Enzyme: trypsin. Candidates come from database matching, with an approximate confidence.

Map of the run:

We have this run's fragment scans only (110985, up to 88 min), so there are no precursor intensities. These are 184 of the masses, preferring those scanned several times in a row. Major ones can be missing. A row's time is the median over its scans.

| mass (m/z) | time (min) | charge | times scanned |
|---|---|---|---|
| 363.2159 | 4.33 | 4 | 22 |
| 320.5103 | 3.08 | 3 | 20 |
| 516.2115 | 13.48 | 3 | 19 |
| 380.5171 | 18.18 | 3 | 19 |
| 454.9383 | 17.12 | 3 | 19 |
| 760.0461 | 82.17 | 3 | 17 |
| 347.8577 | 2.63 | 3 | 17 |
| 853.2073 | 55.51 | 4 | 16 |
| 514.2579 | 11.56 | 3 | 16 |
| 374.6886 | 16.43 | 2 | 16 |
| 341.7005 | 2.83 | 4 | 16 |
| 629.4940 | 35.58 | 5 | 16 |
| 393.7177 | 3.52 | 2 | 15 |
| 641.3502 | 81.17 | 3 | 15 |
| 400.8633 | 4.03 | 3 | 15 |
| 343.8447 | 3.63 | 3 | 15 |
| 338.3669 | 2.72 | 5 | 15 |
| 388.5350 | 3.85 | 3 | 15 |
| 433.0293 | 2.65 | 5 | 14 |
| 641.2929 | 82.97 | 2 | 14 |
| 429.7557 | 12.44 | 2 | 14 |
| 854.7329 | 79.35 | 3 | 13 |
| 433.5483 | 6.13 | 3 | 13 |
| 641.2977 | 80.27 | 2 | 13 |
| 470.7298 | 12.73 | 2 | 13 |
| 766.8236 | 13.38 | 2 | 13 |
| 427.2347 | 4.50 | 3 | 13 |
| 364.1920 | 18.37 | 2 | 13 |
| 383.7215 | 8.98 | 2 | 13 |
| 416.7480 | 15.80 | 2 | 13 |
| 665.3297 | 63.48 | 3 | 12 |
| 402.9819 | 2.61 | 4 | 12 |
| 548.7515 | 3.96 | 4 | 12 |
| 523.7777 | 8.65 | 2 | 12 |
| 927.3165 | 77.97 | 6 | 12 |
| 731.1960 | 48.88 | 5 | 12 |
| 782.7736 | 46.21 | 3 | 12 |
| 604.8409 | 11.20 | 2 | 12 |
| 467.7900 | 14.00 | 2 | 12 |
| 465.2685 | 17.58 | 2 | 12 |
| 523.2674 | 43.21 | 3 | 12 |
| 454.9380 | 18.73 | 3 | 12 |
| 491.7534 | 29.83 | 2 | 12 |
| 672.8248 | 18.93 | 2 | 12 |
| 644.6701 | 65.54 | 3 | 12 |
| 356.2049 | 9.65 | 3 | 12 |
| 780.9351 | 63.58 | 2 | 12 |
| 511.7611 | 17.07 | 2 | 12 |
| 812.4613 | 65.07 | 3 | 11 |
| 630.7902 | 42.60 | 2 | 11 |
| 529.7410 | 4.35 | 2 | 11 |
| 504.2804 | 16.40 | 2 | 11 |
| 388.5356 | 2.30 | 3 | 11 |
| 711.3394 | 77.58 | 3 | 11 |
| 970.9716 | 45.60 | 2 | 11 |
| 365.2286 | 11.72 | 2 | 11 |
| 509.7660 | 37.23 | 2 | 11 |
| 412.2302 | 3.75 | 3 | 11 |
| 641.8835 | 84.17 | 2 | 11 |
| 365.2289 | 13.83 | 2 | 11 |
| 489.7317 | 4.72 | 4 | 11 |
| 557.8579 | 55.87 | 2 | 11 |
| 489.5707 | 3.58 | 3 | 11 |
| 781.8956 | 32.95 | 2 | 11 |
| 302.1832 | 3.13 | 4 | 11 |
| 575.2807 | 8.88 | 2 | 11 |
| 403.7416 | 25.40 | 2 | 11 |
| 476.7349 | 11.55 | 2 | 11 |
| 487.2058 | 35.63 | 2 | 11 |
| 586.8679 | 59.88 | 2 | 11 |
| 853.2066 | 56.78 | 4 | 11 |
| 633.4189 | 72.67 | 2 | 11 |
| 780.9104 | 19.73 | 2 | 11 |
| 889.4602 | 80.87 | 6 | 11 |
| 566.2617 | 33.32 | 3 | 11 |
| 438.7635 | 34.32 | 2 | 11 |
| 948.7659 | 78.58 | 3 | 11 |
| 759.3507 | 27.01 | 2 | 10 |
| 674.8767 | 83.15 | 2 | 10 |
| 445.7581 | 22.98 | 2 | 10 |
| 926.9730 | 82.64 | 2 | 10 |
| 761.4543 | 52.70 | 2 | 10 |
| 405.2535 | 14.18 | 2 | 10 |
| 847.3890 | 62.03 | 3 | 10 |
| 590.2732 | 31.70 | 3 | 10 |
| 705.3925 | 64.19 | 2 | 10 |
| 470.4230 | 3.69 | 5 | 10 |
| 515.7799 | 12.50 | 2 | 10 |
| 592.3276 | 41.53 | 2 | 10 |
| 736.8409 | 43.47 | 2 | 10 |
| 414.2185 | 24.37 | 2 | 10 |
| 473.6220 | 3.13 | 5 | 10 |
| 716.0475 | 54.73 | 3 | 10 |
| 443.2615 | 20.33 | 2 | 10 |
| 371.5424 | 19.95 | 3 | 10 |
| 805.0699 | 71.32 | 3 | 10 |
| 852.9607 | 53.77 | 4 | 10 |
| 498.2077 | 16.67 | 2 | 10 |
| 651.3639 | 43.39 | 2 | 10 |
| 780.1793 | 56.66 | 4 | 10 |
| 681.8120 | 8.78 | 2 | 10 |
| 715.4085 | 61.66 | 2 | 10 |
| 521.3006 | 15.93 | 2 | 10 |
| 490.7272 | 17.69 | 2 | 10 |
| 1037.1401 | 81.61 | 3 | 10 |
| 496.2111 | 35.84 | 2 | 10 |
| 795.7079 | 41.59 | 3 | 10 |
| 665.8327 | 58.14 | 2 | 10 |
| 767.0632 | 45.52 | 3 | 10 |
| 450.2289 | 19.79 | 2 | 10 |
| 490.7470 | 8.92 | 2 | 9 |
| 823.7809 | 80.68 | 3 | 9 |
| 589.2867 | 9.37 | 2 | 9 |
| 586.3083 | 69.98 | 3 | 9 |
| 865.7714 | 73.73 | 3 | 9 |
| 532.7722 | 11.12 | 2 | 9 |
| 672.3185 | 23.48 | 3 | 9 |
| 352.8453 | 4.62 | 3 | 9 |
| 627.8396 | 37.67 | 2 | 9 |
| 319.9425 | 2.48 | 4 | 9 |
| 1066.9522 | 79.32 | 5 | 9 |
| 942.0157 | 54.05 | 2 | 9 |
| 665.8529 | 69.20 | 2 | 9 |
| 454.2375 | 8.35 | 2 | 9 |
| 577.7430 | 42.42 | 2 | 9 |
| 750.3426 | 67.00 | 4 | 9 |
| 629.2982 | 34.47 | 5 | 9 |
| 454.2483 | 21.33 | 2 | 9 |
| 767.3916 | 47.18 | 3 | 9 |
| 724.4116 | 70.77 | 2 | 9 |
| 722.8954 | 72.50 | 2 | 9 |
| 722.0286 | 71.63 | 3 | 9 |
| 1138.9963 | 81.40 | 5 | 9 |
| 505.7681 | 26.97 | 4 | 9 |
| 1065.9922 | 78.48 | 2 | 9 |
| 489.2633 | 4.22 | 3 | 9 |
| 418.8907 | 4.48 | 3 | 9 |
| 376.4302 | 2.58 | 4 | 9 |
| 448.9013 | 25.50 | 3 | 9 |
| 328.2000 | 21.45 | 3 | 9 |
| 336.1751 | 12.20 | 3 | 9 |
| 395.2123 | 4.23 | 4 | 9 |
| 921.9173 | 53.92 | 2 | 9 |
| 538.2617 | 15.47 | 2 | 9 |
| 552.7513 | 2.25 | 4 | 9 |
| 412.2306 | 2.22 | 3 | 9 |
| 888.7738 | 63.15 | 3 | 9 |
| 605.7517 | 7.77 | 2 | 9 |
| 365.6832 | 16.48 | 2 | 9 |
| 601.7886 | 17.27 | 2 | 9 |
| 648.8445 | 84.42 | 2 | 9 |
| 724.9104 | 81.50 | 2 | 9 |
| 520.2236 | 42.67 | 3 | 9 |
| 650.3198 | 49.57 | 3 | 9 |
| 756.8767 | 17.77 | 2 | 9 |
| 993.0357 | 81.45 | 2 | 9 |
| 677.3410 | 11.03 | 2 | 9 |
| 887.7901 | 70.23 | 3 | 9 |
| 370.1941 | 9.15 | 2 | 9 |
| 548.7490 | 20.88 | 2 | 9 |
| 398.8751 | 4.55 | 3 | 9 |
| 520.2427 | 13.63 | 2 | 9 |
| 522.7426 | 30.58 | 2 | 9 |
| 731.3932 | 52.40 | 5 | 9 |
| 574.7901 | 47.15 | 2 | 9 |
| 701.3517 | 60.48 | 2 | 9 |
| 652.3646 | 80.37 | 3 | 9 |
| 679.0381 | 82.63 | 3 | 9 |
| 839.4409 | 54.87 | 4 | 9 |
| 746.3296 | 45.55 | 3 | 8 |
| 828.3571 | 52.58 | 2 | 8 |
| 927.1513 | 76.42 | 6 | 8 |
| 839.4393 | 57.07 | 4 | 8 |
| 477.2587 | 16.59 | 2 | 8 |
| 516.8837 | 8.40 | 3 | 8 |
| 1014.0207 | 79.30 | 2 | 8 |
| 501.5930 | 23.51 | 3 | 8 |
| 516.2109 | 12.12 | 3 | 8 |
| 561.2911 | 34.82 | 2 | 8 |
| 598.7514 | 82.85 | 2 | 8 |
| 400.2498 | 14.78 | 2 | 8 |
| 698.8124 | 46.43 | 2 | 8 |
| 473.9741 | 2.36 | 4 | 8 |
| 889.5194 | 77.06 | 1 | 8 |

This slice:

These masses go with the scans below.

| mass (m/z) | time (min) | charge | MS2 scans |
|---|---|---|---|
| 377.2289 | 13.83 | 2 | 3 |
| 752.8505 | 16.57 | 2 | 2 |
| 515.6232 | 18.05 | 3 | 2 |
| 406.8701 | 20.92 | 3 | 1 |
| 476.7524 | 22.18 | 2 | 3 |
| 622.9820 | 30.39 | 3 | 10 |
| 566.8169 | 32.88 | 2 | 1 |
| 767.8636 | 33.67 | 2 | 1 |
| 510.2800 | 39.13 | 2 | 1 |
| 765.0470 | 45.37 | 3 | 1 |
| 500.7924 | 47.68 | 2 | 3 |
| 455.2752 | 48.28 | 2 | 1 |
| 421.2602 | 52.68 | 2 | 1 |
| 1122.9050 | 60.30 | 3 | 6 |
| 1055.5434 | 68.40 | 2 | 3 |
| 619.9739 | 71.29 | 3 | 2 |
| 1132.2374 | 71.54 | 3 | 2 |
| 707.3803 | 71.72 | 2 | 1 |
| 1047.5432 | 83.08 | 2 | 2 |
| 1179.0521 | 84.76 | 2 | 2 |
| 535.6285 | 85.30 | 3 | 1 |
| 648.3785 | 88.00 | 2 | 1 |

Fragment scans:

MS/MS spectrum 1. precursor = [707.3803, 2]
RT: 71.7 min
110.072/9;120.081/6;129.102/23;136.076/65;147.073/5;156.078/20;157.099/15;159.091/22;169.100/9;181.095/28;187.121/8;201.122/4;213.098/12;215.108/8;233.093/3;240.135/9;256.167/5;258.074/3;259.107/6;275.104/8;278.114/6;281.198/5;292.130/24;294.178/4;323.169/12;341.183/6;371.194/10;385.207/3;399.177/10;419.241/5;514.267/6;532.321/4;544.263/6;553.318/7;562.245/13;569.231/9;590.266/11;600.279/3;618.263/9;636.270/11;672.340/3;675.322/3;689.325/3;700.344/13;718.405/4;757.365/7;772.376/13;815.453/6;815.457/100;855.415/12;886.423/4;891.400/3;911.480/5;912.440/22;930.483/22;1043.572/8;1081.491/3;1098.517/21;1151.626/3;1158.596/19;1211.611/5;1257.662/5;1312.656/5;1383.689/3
Putative IDs:
#1 GVVDIDPWLRPF	confident
Peak assignments:
120.081	immonium F
129.102	a2
157.099	b2
159.091	immonium W
256.167	b3
371.194	b4
419.241	y3
532.321	y4
718.405	y5
815.457	y6
930.483	y7
1043.572	y8
1151.626	b10
1158.596	y9
1257.662	y10

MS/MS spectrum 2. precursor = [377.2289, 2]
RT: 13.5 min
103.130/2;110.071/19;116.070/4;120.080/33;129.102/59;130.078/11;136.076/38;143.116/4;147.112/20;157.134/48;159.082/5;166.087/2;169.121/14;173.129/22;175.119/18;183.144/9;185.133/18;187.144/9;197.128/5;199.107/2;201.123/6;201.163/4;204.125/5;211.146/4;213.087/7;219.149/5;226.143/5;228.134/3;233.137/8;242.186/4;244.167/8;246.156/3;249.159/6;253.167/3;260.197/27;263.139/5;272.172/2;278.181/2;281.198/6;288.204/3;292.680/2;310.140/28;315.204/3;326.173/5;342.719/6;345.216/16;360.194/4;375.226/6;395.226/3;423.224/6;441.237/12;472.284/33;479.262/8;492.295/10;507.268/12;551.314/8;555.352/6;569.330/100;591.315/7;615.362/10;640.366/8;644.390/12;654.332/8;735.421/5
Putative IDs:
#1 LAPPDLK	confident
Peak assignments:
129.102	y1-H2O
147.112	y1
157.134	a2
242.186	y2-H2O
260.197	y2
310.140	internal-PPD
326.173	internal-PDL
375.226	y3
423.224	internal-PPDL
472.284	y4
551.314	y5-H2O
569.330	y5
640.366	y6

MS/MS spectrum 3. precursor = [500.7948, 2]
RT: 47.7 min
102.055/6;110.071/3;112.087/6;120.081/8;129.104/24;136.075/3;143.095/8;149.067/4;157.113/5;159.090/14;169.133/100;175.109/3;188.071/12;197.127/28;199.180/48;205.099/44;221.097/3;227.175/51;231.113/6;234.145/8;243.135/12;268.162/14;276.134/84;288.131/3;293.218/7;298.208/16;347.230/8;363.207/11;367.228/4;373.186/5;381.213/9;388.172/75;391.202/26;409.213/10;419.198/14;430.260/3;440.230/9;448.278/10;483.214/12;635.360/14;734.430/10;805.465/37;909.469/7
Putative IDs:
#1 [Delta:H(2)C(2)]-AVAVWTLSK	likely
Peak assignments:
129.104	y1-H2O
159.090	immonium W
169.133	a2
197.127	b2
234.145	y2
268.162	b3
347.230	y3
367.228	b4
430.260	y4-H2O
448.278	y4

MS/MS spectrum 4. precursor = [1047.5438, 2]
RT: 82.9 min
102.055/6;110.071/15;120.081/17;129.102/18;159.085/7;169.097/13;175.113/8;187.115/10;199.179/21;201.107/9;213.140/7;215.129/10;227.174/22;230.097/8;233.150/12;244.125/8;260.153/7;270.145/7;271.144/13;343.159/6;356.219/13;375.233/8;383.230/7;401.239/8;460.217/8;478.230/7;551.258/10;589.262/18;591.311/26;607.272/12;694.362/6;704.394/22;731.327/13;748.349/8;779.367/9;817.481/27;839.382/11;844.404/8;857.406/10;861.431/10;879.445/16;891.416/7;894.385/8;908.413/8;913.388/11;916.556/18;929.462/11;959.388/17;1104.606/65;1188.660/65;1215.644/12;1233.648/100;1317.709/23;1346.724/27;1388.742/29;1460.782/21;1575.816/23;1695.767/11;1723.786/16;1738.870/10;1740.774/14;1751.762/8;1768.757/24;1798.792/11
Putative IDs:
#1 LLEYDNIEGMVLLSELSR	confident
Peak assignments:
102.055	immonium E
199.179	a2
227.174	b2
343.159	internal-DNI
356.219	b3
375.233	y3
591.311	y5
704.394	y6
731.327	b6-NH3
748.349	b6
817.481	y7
844.404	b7-NH3
861.431	b7
916.556	y8
1104.606	y10
1215.644	y11-H2O
1233.648	y11
1346.724	y12
1460.782	y13
1575.816	y14
1738.870	y15
Probably co-isolated: SATFAEVAEPLVNAAYEAIK, charge 2, m/z 1047.54; its peaks: b5 478.230, b6 607.272, y11 1188.660, y12 1317.709, y13 1388.742

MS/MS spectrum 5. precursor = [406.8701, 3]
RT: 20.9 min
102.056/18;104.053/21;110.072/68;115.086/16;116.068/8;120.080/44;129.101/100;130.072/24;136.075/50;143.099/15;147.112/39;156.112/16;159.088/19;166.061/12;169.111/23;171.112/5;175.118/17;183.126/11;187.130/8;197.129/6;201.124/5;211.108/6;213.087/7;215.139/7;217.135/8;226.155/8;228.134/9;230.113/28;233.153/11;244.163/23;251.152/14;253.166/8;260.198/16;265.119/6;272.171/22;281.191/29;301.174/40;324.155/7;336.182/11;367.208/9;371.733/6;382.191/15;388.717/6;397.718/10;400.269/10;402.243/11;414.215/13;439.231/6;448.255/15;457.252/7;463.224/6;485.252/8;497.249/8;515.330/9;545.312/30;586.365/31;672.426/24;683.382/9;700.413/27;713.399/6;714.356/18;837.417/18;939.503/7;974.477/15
Putative IDs:
#1 MIHYEPFGPK	confident
Peak assignments:
102.056	immonium E
104.053	immonium M
110.072	immonium H
120.080	immonium F
129.101	y1-H2O
136.075	immonium Y
147.112	y1
217.135	a2
226.155	y2-H2O
244.163	y2
382.191	b3
414.215	internal-IHY
448.255	y4
545.312	y5
837.417	y7
974.477	y8

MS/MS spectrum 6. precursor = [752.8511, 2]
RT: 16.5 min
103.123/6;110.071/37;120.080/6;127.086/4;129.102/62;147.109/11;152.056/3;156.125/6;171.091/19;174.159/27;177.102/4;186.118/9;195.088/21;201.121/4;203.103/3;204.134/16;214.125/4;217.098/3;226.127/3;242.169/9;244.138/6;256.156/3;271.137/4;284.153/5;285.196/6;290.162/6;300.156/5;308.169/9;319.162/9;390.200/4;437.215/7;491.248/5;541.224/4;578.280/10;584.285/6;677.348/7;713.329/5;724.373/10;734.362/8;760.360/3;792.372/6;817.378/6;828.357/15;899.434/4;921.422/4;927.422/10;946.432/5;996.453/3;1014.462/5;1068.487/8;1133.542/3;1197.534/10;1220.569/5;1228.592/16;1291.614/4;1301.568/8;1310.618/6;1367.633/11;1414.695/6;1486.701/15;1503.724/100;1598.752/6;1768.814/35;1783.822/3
Putative IDs:
#1 HGIEFEDVSTADGK	confident
Peak assignments:
110.071	immonium H
120.080	immonium F
129.102	y1-H2O
195.088	b2
204.134	y2
290.162	b3-H2O
300.156	internal-GIE
308.169	b3
319.162	y3
390.200	y4
437.215	b4
491.248	y5
578.280	y6
584.285	b5
677.348	y7
713.329	b6
792.372	y8
828.357	b7
899.434	a8
921.422	y9
927.422	b8
996.453	b9-H2O
1014.462	b9
1068.487	y10
1197.534	y11
1301.568	b12
1310.618	y12
1367.633	y13

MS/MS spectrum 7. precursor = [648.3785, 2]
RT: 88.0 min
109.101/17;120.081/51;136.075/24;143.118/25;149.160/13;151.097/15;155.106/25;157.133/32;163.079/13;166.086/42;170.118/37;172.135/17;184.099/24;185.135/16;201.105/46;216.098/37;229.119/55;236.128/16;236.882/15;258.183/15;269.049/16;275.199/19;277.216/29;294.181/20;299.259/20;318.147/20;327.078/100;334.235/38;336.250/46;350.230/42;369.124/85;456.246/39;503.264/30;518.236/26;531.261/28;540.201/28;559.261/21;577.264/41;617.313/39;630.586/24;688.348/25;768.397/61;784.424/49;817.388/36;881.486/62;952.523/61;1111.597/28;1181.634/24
Putative IDs: unknown

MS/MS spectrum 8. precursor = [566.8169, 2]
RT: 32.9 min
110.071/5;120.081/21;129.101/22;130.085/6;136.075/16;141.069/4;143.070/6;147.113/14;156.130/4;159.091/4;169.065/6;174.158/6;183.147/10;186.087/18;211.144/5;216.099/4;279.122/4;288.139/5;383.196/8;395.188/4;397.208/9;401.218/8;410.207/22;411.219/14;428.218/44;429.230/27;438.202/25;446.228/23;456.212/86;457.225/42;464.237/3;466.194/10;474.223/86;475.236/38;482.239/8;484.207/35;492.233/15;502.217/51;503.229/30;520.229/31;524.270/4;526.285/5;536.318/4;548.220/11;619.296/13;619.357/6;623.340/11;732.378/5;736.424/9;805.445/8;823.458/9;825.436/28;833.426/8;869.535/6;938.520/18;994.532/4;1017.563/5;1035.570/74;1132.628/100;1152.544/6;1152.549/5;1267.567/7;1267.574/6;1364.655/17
Putative IDs:
#1 PPLSEVISYK	confident
Peak assignments:
129.101	y1-H2O
130.085	y1-NH3
136.075	immonium Y
147.113	y1
397.208	y3
524.270	b5
623.340	b6
736.424	b7
805.445	b8-H2O
823.458	b8
825.436	y7
938.520	y8
1017.563	y9-H2O
1035.570	y9
1132.628	precursor

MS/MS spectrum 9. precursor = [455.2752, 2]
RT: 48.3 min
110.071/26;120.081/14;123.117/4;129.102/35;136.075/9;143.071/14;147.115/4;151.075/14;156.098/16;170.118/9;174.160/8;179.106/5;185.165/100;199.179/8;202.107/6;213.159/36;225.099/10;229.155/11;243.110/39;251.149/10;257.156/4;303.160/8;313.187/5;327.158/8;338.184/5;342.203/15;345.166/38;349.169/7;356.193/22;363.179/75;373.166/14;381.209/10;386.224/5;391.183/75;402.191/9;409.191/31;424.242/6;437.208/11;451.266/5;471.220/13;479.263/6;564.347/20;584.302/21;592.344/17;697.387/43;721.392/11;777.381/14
Putative IDs:
#1 LVLLDLHS	confident
Peak assignments:
110.071	immonium H
185.165	a2
213.159	b2
225.099	y2-H2O
243.110	y2
338.184	y3-H2O
342.203	internal-LLD
356.193	y3
471.220	y4
479.263	internal-LDLH
584.302	y5
697.387	y6

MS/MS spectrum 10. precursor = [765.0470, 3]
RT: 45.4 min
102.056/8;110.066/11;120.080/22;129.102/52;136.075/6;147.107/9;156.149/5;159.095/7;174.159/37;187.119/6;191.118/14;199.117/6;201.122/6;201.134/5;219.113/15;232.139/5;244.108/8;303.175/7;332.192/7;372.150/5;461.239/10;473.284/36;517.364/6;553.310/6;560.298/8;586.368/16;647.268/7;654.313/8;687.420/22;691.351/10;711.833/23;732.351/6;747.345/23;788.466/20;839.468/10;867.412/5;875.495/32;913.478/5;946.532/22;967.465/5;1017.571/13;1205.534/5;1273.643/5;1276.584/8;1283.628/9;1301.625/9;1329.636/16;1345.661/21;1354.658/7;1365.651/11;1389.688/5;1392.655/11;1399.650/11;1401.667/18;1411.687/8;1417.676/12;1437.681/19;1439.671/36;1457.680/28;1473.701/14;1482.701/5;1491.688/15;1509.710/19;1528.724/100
Putative IDs:
#1 AFLEVNEEGSEAAASTTIGIAGR	confident
Peak assignments:
102.056	immonium E
120.080	immonium F
191.118	a2
219.113	b2
232.139	y2
303.175	y3
332.192	b3
461.239	b4
473.284	y5
586.368	y6
687.420	y7
788.466	y8
867.412	y18++
875.495	y9
946.532	y10
1017.571	y11
1205.534	b11
1276.584	b12
1473.701	y16-NH3

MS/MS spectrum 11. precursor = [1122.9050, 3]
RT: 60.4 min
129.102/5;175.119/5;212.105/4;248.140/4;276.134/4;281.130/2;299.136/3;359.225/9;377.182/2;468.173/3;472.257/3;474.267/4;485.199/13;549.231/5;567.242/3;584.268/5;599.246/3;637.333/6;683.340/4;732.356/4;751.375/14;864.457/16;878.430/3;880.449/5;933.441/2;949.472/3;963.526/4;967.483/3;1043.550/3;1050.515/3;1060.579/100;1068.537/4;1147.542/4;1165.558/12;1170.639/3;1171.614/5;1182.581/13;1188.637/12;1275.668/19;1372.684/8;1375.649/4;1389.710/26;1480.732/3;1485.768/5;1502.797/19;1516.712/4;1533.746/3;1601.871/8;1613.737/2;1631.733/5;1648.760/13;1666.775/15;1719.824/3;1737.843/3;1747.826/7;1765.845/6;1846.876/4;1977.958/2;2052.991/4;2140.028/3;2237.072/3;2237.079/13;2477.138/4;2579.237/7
Putative IDs:
#1 QFTLKDFSTNPNSADVVLNSQPVLNYDALR	confident
Peak assignments:
175.119	y1
212.105	internal-NP
248.140	a2
276.134	b2
299.136	internal-PNS
377.182	b3
472.257	b4-H2O
474.267	y4
485.199	internal-PNSAD
584.268	internal-PNSADV
637.333	y5
751.375	y6
864.457	y7
880.449	b7
949.472	b8-H2O
963.526	y8
967.483	b8
1043.550	y9-NH3
1050.515	b9-H2O
1060.579	y9
1068.537	b9
1165.558	b10-NH3
1170.639	y10-H2O
1171.614	y10-NH3
1182.581	b10
1188.637	y10
1275.668	y11
1372.684	y12-NH3
1389.710	y12
1485.768	y13-NH3
1502.797	y13
1533.746	b14-H2O
1601.871	y14
1648.760	b15-H2O
1666.775	b15
1737.843	a16
1747.826	b16-H2O
1765.845	b16

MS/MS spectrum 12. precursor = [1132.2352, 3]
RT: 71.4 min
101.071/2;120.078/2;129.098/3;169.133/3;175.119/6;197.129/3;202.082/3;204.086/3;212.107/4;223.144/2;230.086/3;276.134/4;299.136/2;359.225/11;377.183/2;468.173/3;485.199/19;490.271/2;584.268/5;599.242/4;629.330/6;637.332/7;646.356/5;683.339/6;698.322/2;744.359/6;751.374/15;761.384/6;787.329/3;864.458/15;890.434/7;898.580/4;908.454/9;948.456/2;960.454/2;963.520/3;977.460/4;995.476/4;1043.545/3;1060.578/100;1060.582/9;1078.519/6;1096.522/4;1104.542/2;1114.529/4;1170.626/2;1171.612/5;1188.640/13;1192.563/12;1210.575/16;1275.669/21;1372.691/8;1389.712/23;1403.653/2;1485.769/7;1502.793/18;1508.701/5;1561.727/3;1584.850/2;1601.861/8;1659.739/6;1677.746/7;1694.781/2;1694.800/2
Against scan 11, this peptide measures about 27.99 Da heavier. Recurring here: scan 11's y7, y8, y9, y10, y11, y12, y13 and y14. Moved by the same mass: scan 11's b7 to 908.454, b8 to 995.476, b9 to 1096.522, b10 to 1210.575, b15 to 1694.781.
Putative IDs:
#1 QFTLK[Formyl]DFSTNPNSADVVLNSQPVLNYDALR	probable
Peak assignments:
101.071	a1
169.133	internal-PV-CO
175.119	y1
197.129	internal-PV
202.082	internal-NS
276.134	b2
299.136	internal-PNS
377.183	b3
485.199	internal-PNSAD
490.271	b4
584.268	internal-PNSADV
629.330	b5-NH3
637.332	y5
646.356	b5
744.359	b6-NH3
751.374	y6
761.384	b6
864.458	y7
890.434	b7-H2O
908.454	b7
963.520	y8
995.476	b8
1043.545	y9-NH3
1060.578	y9
1078.519	b9-H2O
1096.522	b9
1170.626	y10-H2O
1171.612	y10-NH3
1188.640	y10
1192.563	b10-H2O
1210.575	b10
1275.669	y11
1372.691	y12-NH3
1389.712	y12
1403.653	b12-H2O
1485.769	y13-NH3
1502.793	y13
1508.701	b13
1561.727	b14-H2O
1584.850	y14-NH3
1601.861	y14
1677.746	b15-NH3
1694.781	b15

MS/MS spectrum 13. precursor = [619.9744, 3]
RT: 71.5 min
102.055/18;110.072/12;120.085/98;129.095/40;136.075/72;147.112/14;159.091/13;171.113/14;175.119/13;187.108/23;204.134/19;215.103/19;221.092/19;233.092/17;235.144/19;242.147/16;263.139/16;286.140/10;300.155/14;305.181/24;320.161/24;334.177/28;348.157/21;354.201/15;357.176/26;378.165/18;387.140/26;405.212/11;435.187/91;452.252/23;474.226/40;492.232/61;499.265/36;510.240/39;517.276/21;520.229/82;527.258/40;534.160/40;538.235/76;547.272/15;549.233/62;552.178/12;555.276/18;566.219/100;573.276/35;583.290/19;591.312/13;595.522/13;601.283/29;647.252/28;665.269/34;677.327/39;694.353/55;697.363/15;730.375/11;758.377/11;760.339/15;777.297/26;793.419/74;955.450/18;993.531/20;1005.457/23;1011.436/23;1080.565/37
Putative IDs:
#1 EAGM[Oxidation]M[Oxidation]LISSLVQNFTGK	confident
Peak assignments:
102.055	a1
147.112	y1
187.108	y2-NH3
204.134	y2
305.181	y3
452.252	y4
534.160	b5-H2O
552.178	b5
647.252	b6-H2O
665.269	b6
677.327	y6-NH3
694.353	y6
760.339	b7-H2O
793.419	y7
993.531	y9
1080.565	y10

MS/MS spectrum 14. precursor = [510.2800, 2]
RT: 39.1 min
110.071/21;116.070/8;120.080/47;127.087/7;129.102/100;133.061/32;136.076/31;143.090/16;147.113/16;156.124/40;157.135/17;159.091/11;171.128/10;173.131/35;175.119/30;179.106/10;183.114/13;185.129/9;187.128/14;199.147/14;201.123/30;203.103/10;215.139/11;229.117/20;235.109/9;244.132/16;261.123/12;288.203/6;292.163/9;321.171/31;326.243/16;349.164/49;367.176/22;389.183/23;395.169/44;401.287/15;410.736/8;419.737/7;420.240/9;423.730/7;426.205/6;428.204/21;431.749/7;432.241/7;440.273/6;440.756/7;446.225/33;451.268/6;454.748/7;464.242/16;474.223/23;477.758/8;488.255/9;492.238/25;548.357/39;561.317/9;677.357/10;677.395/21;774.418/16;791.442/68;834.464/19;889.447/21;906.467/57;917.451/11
Putative IDs:
#1 LDNEFLLR	confident
Peak assignments:
120.080	immonium F
175.119	y1
201.123	a2
229.117	b2
288.203	y2
401.287	y3
548.357	y4
677.395	y5
774.418	y6-NH3
791.442	y6
889.447	y7-NH3
906.467	y7

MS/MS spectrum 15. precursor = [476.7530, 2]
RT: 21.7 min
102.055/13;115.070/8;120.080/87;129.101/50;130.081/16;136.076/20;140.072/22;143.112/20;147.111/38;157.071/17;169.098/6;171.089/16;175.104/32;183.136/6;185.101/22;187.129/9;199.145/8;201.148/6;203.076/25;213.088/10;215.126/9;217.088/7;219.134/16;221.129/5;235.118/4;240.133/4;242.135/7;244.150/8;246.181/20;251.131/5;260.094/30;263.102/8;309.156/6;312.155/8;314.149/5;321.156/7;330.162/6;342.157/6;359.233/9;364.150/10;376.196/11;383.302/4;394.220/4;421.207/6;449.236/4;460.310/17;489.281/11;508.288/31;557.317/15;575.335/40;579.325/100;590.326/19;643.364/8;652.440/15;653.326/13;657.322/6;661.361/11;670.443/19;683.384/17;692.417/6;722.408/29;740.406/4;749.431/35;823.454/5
Putative IDs:
#1 ETFDTIVK	confident
Peak assignments:
102.055	a1
120.080	immonium F
129.101	y1-H2O
147.111	y1
213.088	b2-H2O
246.181	y2
312.155	internal-DTI-H2O
330.162	internal-DTI
364.150	internal-TFD
460.310	y4
575.335	y5
722.408	y6
823.454	y7

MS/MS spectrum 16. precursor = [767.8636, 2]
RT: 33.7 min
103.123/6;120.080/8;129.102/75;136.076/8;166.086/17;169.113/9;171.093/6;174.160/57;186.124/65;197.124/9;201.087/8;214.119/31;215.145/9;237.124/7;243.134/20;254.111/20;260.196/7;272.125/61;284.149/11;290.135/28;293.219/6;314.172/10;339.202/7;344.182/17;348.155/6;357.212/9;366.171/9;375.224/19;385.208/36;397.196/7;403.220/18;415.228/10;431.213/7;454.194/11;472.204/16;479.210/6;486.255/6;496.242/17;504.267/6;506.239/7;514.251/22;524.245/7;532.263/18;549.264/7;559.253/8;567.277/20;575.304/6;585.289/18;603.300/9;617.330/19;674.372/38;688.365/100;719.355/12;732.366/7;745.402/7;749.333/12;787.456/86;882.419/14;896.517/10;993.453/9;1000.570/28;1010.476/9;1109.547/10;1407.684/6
Putative IDs:
#1 GFGYVQYGSIEDAK via the M+1 peak	probable
Peak assignments:
120.080	immonium F
129.102	y1-H2O
136.076	immonium Y
506.239	b5-H2O
524.245	b5
575.304	y5
719.355	y7
882.419	y8
993.453	y9-NH3
1010.476	y9
1109.547	y10

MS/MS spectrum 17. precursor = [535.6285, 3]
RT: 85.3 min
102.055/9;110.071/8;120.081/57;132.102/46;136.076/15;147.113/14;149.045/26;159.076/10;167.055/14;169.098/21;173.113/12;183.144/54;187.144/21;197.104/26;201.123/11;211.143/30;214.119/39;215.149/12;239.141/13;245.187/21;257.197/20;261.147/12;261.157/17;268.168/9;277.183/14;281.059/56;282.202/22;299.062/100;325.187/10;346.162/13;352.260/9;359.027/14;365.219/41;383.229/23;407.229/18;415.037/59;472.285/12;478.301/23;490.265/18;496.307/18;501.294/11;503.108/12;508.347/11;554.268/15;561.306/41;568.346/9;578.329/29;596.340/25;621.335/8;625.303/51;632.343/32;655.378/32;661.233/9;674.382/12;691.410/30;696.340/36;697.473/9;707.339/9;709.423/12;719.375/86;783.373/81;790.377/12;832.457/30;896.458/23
Putative IDs:
#1 VNPIATILSAAM[Oxidation]M[Oxidation]LK	confident
Peak assignments:
147.113	y1
214.119	b2
325.187	internal-NPI
383.229	internal-PIAT
407.229	y3
490.265	y4-CH4SO
554.268	y4
561.306	y5-CH4SO
568.346	a6
578.329	b6-H2O
596.340	b6
625.303	y5
632.343	y6-CH4SO
691.410	b7-H2O
696.340	y6
709.423	b7
719.375	y7-CH4SO
783.373	y7
832.457	y8-CH4SO
896.458	y8

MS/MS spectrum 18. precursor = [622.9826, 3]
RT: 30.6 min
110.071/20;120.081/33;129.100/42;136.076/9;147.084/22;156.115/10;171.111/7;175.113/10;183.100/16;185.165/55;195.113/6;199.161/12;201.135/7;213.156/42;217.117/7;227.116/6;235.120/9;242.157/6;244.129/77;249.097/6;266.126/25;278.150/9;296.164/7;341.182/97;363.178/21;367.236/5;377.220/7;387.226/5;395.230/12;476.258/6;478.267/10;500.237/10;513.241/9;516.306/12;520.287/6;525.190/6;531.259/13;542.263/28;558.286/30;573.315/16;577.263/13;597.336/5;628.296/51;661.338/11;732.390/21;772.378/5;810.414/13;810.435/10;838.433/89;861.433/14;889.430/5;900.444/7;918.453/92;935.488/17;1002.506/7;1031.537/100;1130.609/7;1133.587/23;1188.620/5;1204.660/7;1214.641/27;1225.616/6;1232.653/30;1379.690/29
Putative IDs: unknown

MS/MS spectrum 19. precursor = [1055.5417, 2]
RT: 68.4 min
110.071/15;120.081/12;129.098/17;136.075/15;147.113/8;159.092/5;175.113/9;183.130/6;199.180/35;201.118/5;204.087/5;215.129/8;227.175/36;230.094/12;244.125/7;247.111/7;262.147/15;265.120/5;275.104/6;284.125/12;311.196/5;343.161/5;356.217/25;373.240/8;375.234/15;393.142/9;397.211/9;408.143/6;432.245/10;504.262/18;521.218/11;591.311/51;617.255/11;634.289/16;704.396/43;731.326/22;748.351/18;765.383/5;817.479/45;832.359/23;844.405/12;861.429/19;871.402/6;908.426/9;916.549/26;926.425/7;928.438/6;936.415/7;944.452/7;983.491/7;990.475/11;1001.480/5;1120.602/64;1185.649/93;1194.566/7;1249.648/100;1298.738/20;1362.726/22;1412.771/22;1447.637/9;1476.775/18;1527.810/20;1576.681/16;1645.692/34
Against scan 4, this peptide measures about 16.00 Da heavier. The peaks in common include scan 4's b3, b6, b7, y3, y5, y6, y7 and y8. Shifted by that mass: that scan's y10 to 1120.602, y11 to 1249.648, y12 to 1362.726, y13 to 1476.775.
Putative IDs:
#1 LLEYDNIEGM[Oxidation]VLLSELSR	confident
Peak assignments:
136.075	immonium Y
199.180	a2
227.175	b2
247.111	internal-M[Oxidation]V
262.147	y2
343.161	internal-DNI
356.217	b3
375.234	y3
393.142	internal-YDN
408.143	internal-EYD
591.311	y5
704.396	y6
731.326	b6-NH3
748.351	b6
817.479	y7
844.405	b7-NH3
861.429	b7
916.549	y8
990.475	b8
1120.602	y10
1185.649	y11-CH4SO
1249.648	y11
1298.738	y12-CH4SO
1362.726	y12
1412.771	y13-CH4SO
1476.775	y13
1527.810	y14-CH4SO

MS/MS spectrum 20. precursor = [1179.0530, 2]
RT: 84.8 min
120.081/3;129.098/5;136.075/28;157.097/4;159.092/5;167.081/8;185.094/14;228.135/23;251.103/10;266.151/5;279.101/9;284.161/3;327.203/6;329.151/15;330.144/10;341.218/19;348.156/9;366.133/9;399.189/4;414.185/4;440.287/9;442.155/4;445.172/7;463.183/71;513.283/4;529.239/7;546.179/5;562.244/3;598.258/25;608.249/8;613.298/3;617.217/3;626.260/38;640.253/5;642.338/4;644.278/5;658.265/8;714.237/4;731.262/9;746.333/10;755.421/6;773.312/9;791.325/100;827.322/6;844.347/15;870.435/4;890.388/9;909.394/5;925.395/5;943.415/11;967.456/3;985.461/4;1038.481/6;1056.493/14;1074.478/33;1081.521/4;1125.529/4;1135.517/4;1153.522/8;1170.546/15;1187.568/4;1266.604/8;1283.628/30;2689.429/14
Putative IDs:
#1 INIVWEDDANLPSVPSYDYF	confident
Peak assignments:
120.081	immonium F
136.075	immonium Y
159.092	immonium W
228.135	b2
251.103	internal-SY
266.151	internal-PSV-H2O
284.161	internal-PSV
327.203	internal-NIV
329.151	y2
330.144	internal-PSY-H2O
341.218	b3
348.156	internal-PSY
440.287	b4
463.183	internal-PSYD
513.283	internal-NIVW
546.179	internal-WEDD
773.312	y6-H2O
791.325	y6
870.435	b7
890.388	y7
967.456	b8-H2O
985.461	b8
1038.481	b9-H2O
1056.493	b9
1074.478	y9
1153.522	b10-NH3
1170.546	b10
1187.568	y10
1266.604	b11-NH3
1283.628	b11

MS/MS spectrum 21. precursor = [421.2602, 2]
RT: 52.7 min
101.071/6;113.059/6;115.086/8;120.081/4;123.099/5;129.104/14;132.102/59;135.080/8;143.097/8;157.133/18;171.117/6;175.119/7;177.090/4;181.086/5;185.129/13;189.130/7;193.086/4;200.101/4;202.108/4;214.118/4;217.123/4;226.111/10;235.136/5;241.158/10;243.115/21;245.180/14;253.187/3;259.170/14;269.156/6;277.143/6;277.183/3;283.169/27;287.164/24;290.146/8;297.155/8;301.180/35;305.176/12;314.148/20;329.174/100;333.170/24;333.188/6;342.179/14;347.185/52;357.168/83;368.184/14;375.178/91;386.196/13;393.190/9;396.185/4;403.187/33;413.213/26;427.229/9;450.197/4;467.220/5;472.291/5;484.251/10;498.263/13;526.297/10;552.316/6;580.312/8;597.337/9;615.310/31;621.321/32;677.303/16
Putative IDs:
#1 VNQAIALL	likely
Peak assignments:
101.071	immonium Q
132.102	y1
214.118	b2
342.179	b3
396.185	b4-NH3
413.213	b4
526.297	b5
580.312	b6-NH3
597.337	b6

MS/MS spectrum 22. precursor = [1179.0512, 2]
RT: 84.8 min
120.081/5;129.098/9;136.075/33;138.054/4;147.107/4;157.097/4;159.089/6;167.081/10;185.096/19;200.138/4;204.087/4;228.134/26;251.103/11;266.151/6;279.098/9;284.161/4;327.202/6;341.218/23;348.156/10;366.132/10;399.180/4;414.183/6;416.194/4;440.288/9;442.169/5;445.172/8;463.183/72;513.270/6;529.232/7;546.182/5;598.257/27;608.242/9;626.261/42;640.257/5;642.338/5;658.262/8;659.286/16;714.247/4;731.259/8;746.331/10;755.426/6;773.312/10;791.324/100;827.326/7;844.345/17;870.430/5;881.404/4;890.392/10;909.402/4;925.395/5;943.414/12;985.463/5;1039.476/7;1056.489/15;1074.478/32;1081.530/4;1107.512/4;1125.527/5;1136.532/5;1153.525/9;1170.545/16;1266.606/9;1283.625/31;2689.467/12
The same precursor as scan 20 and at about the same time. Shared peaks include that scan's b4, b7, b8, b10, b11, y6, y7 and y9.
Putative IDs:
#1 INIVWEDDANLPSVPSYDYF	confident
Peak assignments:
120.081	immonium F
136.075	immonium Y
159.089	immonium W
200.138	a2
228.134	b2
251.103	internal-SY
266.151	internal-PSV-H2O
279.098	internal-YD
284.161	internal-PSV
327.202	internal-NIV
341.218	b3
348.156	internal-PSY
366.132	internal-SYD
440.288	b4
463.183	internal-PSYD
546.182	internal-WEDD
773.312	y6-H2O
791.324	y6
870.430	b7
890.392	y7
985.463	b8
1039.476	b9-NH3
1074.478	y9
1153.525	b10-NH3
1170.545	b10
1266.606	b11-NH3
1283.625	b11

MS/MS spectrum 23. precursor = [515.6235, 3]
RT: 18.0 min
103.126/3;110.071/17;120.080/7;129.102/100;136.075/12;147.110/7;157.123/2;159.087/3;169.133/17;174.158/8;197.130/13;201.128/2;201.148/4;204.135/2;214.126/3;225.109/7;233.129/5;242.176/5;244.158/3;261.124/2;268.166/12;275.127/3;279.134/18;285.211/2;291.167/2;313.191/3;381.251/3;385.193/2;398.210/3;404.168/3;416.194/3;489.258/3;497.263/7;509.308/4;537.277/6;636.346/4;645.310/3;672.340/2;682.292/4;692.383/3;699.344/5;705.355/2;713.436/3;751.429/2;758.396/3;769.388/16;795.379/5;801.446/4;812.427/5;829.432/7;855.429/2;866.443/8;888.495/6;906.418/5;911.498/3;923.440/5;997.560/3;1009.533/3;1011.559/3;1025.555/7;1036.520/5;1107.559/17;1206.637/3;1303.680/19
Putative IDs:
#1 IKPVALQIEHHPY	confident
Peak assignments:
110.071	immonium H
136.075	immonium Y
261.124	y2-H2O
268.166	internal-PVA
279.134	y2
381.251	internal-PVAL
404.168	internal-EHH
416.194	y3
509.308	internal-PVALQ
682.292	y5
795.379	y6
906.418	y7-NH3
923.440	y7
1036.520	y8
1107.559	y9
1206.637	y10
1303.680	y11

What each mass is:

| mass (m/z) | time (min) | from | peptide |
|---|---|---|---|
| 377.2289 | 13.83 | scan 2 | LAPPDLK |
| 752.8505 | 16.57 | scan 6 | HGIEFEDVSTADGK |
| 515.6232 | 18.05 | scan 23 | IKPVALQIEHHPY |
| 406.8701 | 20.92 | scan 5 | MIHYEPFGPK |
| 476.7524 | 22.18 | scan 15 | ETFDTIVK |
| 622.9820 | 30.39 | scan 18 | not assigned |
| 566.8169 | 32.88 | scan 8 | PPLSEVISYK |
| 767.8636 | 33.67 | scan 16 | GFGYVQYGSIEDAK via the M+1 peak |
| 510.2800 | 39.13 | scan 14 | LDNEFLLR |
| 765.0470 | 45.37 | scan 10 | AFLEVNEEGSEAAASTTIGIAGR |
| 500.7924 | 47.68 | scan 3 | [Delta:H(2)C(2)]-AVAVWTLSK (uncertain) |
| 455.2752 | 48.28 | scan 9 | LVLLDLHS |
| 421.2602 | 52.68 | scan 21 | VNQAIALL (uncertain) |
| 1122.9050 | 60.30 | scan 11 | QFTLKDFSTNPNSADVVLNSQPVLNYDALR |
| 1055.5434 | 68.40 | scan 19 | LLEYDNIEGM[Oxidation]VLLSELSR |
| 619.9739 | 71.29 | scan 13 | EAGM[Oxidation]M[Oxidation]LISSLVQNFTGK |
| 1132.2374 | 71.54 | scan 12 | QFTLK[Formyl]DFSTNPNSADVVLNSQPVLNYDALR |
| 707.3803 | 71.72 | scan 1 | GVVDIDPWLRPF |
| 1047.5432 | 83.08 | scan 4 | LLEYDNIEGMVLLSELSR |
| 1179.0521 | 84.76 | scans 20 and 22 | INIVWEDDANLPSVPSYDYF |
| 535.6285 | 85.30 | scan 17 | VNPIATILSAAM[Oxidation]M[Oxidation]LK |
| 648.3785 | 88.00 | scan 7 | not assigned |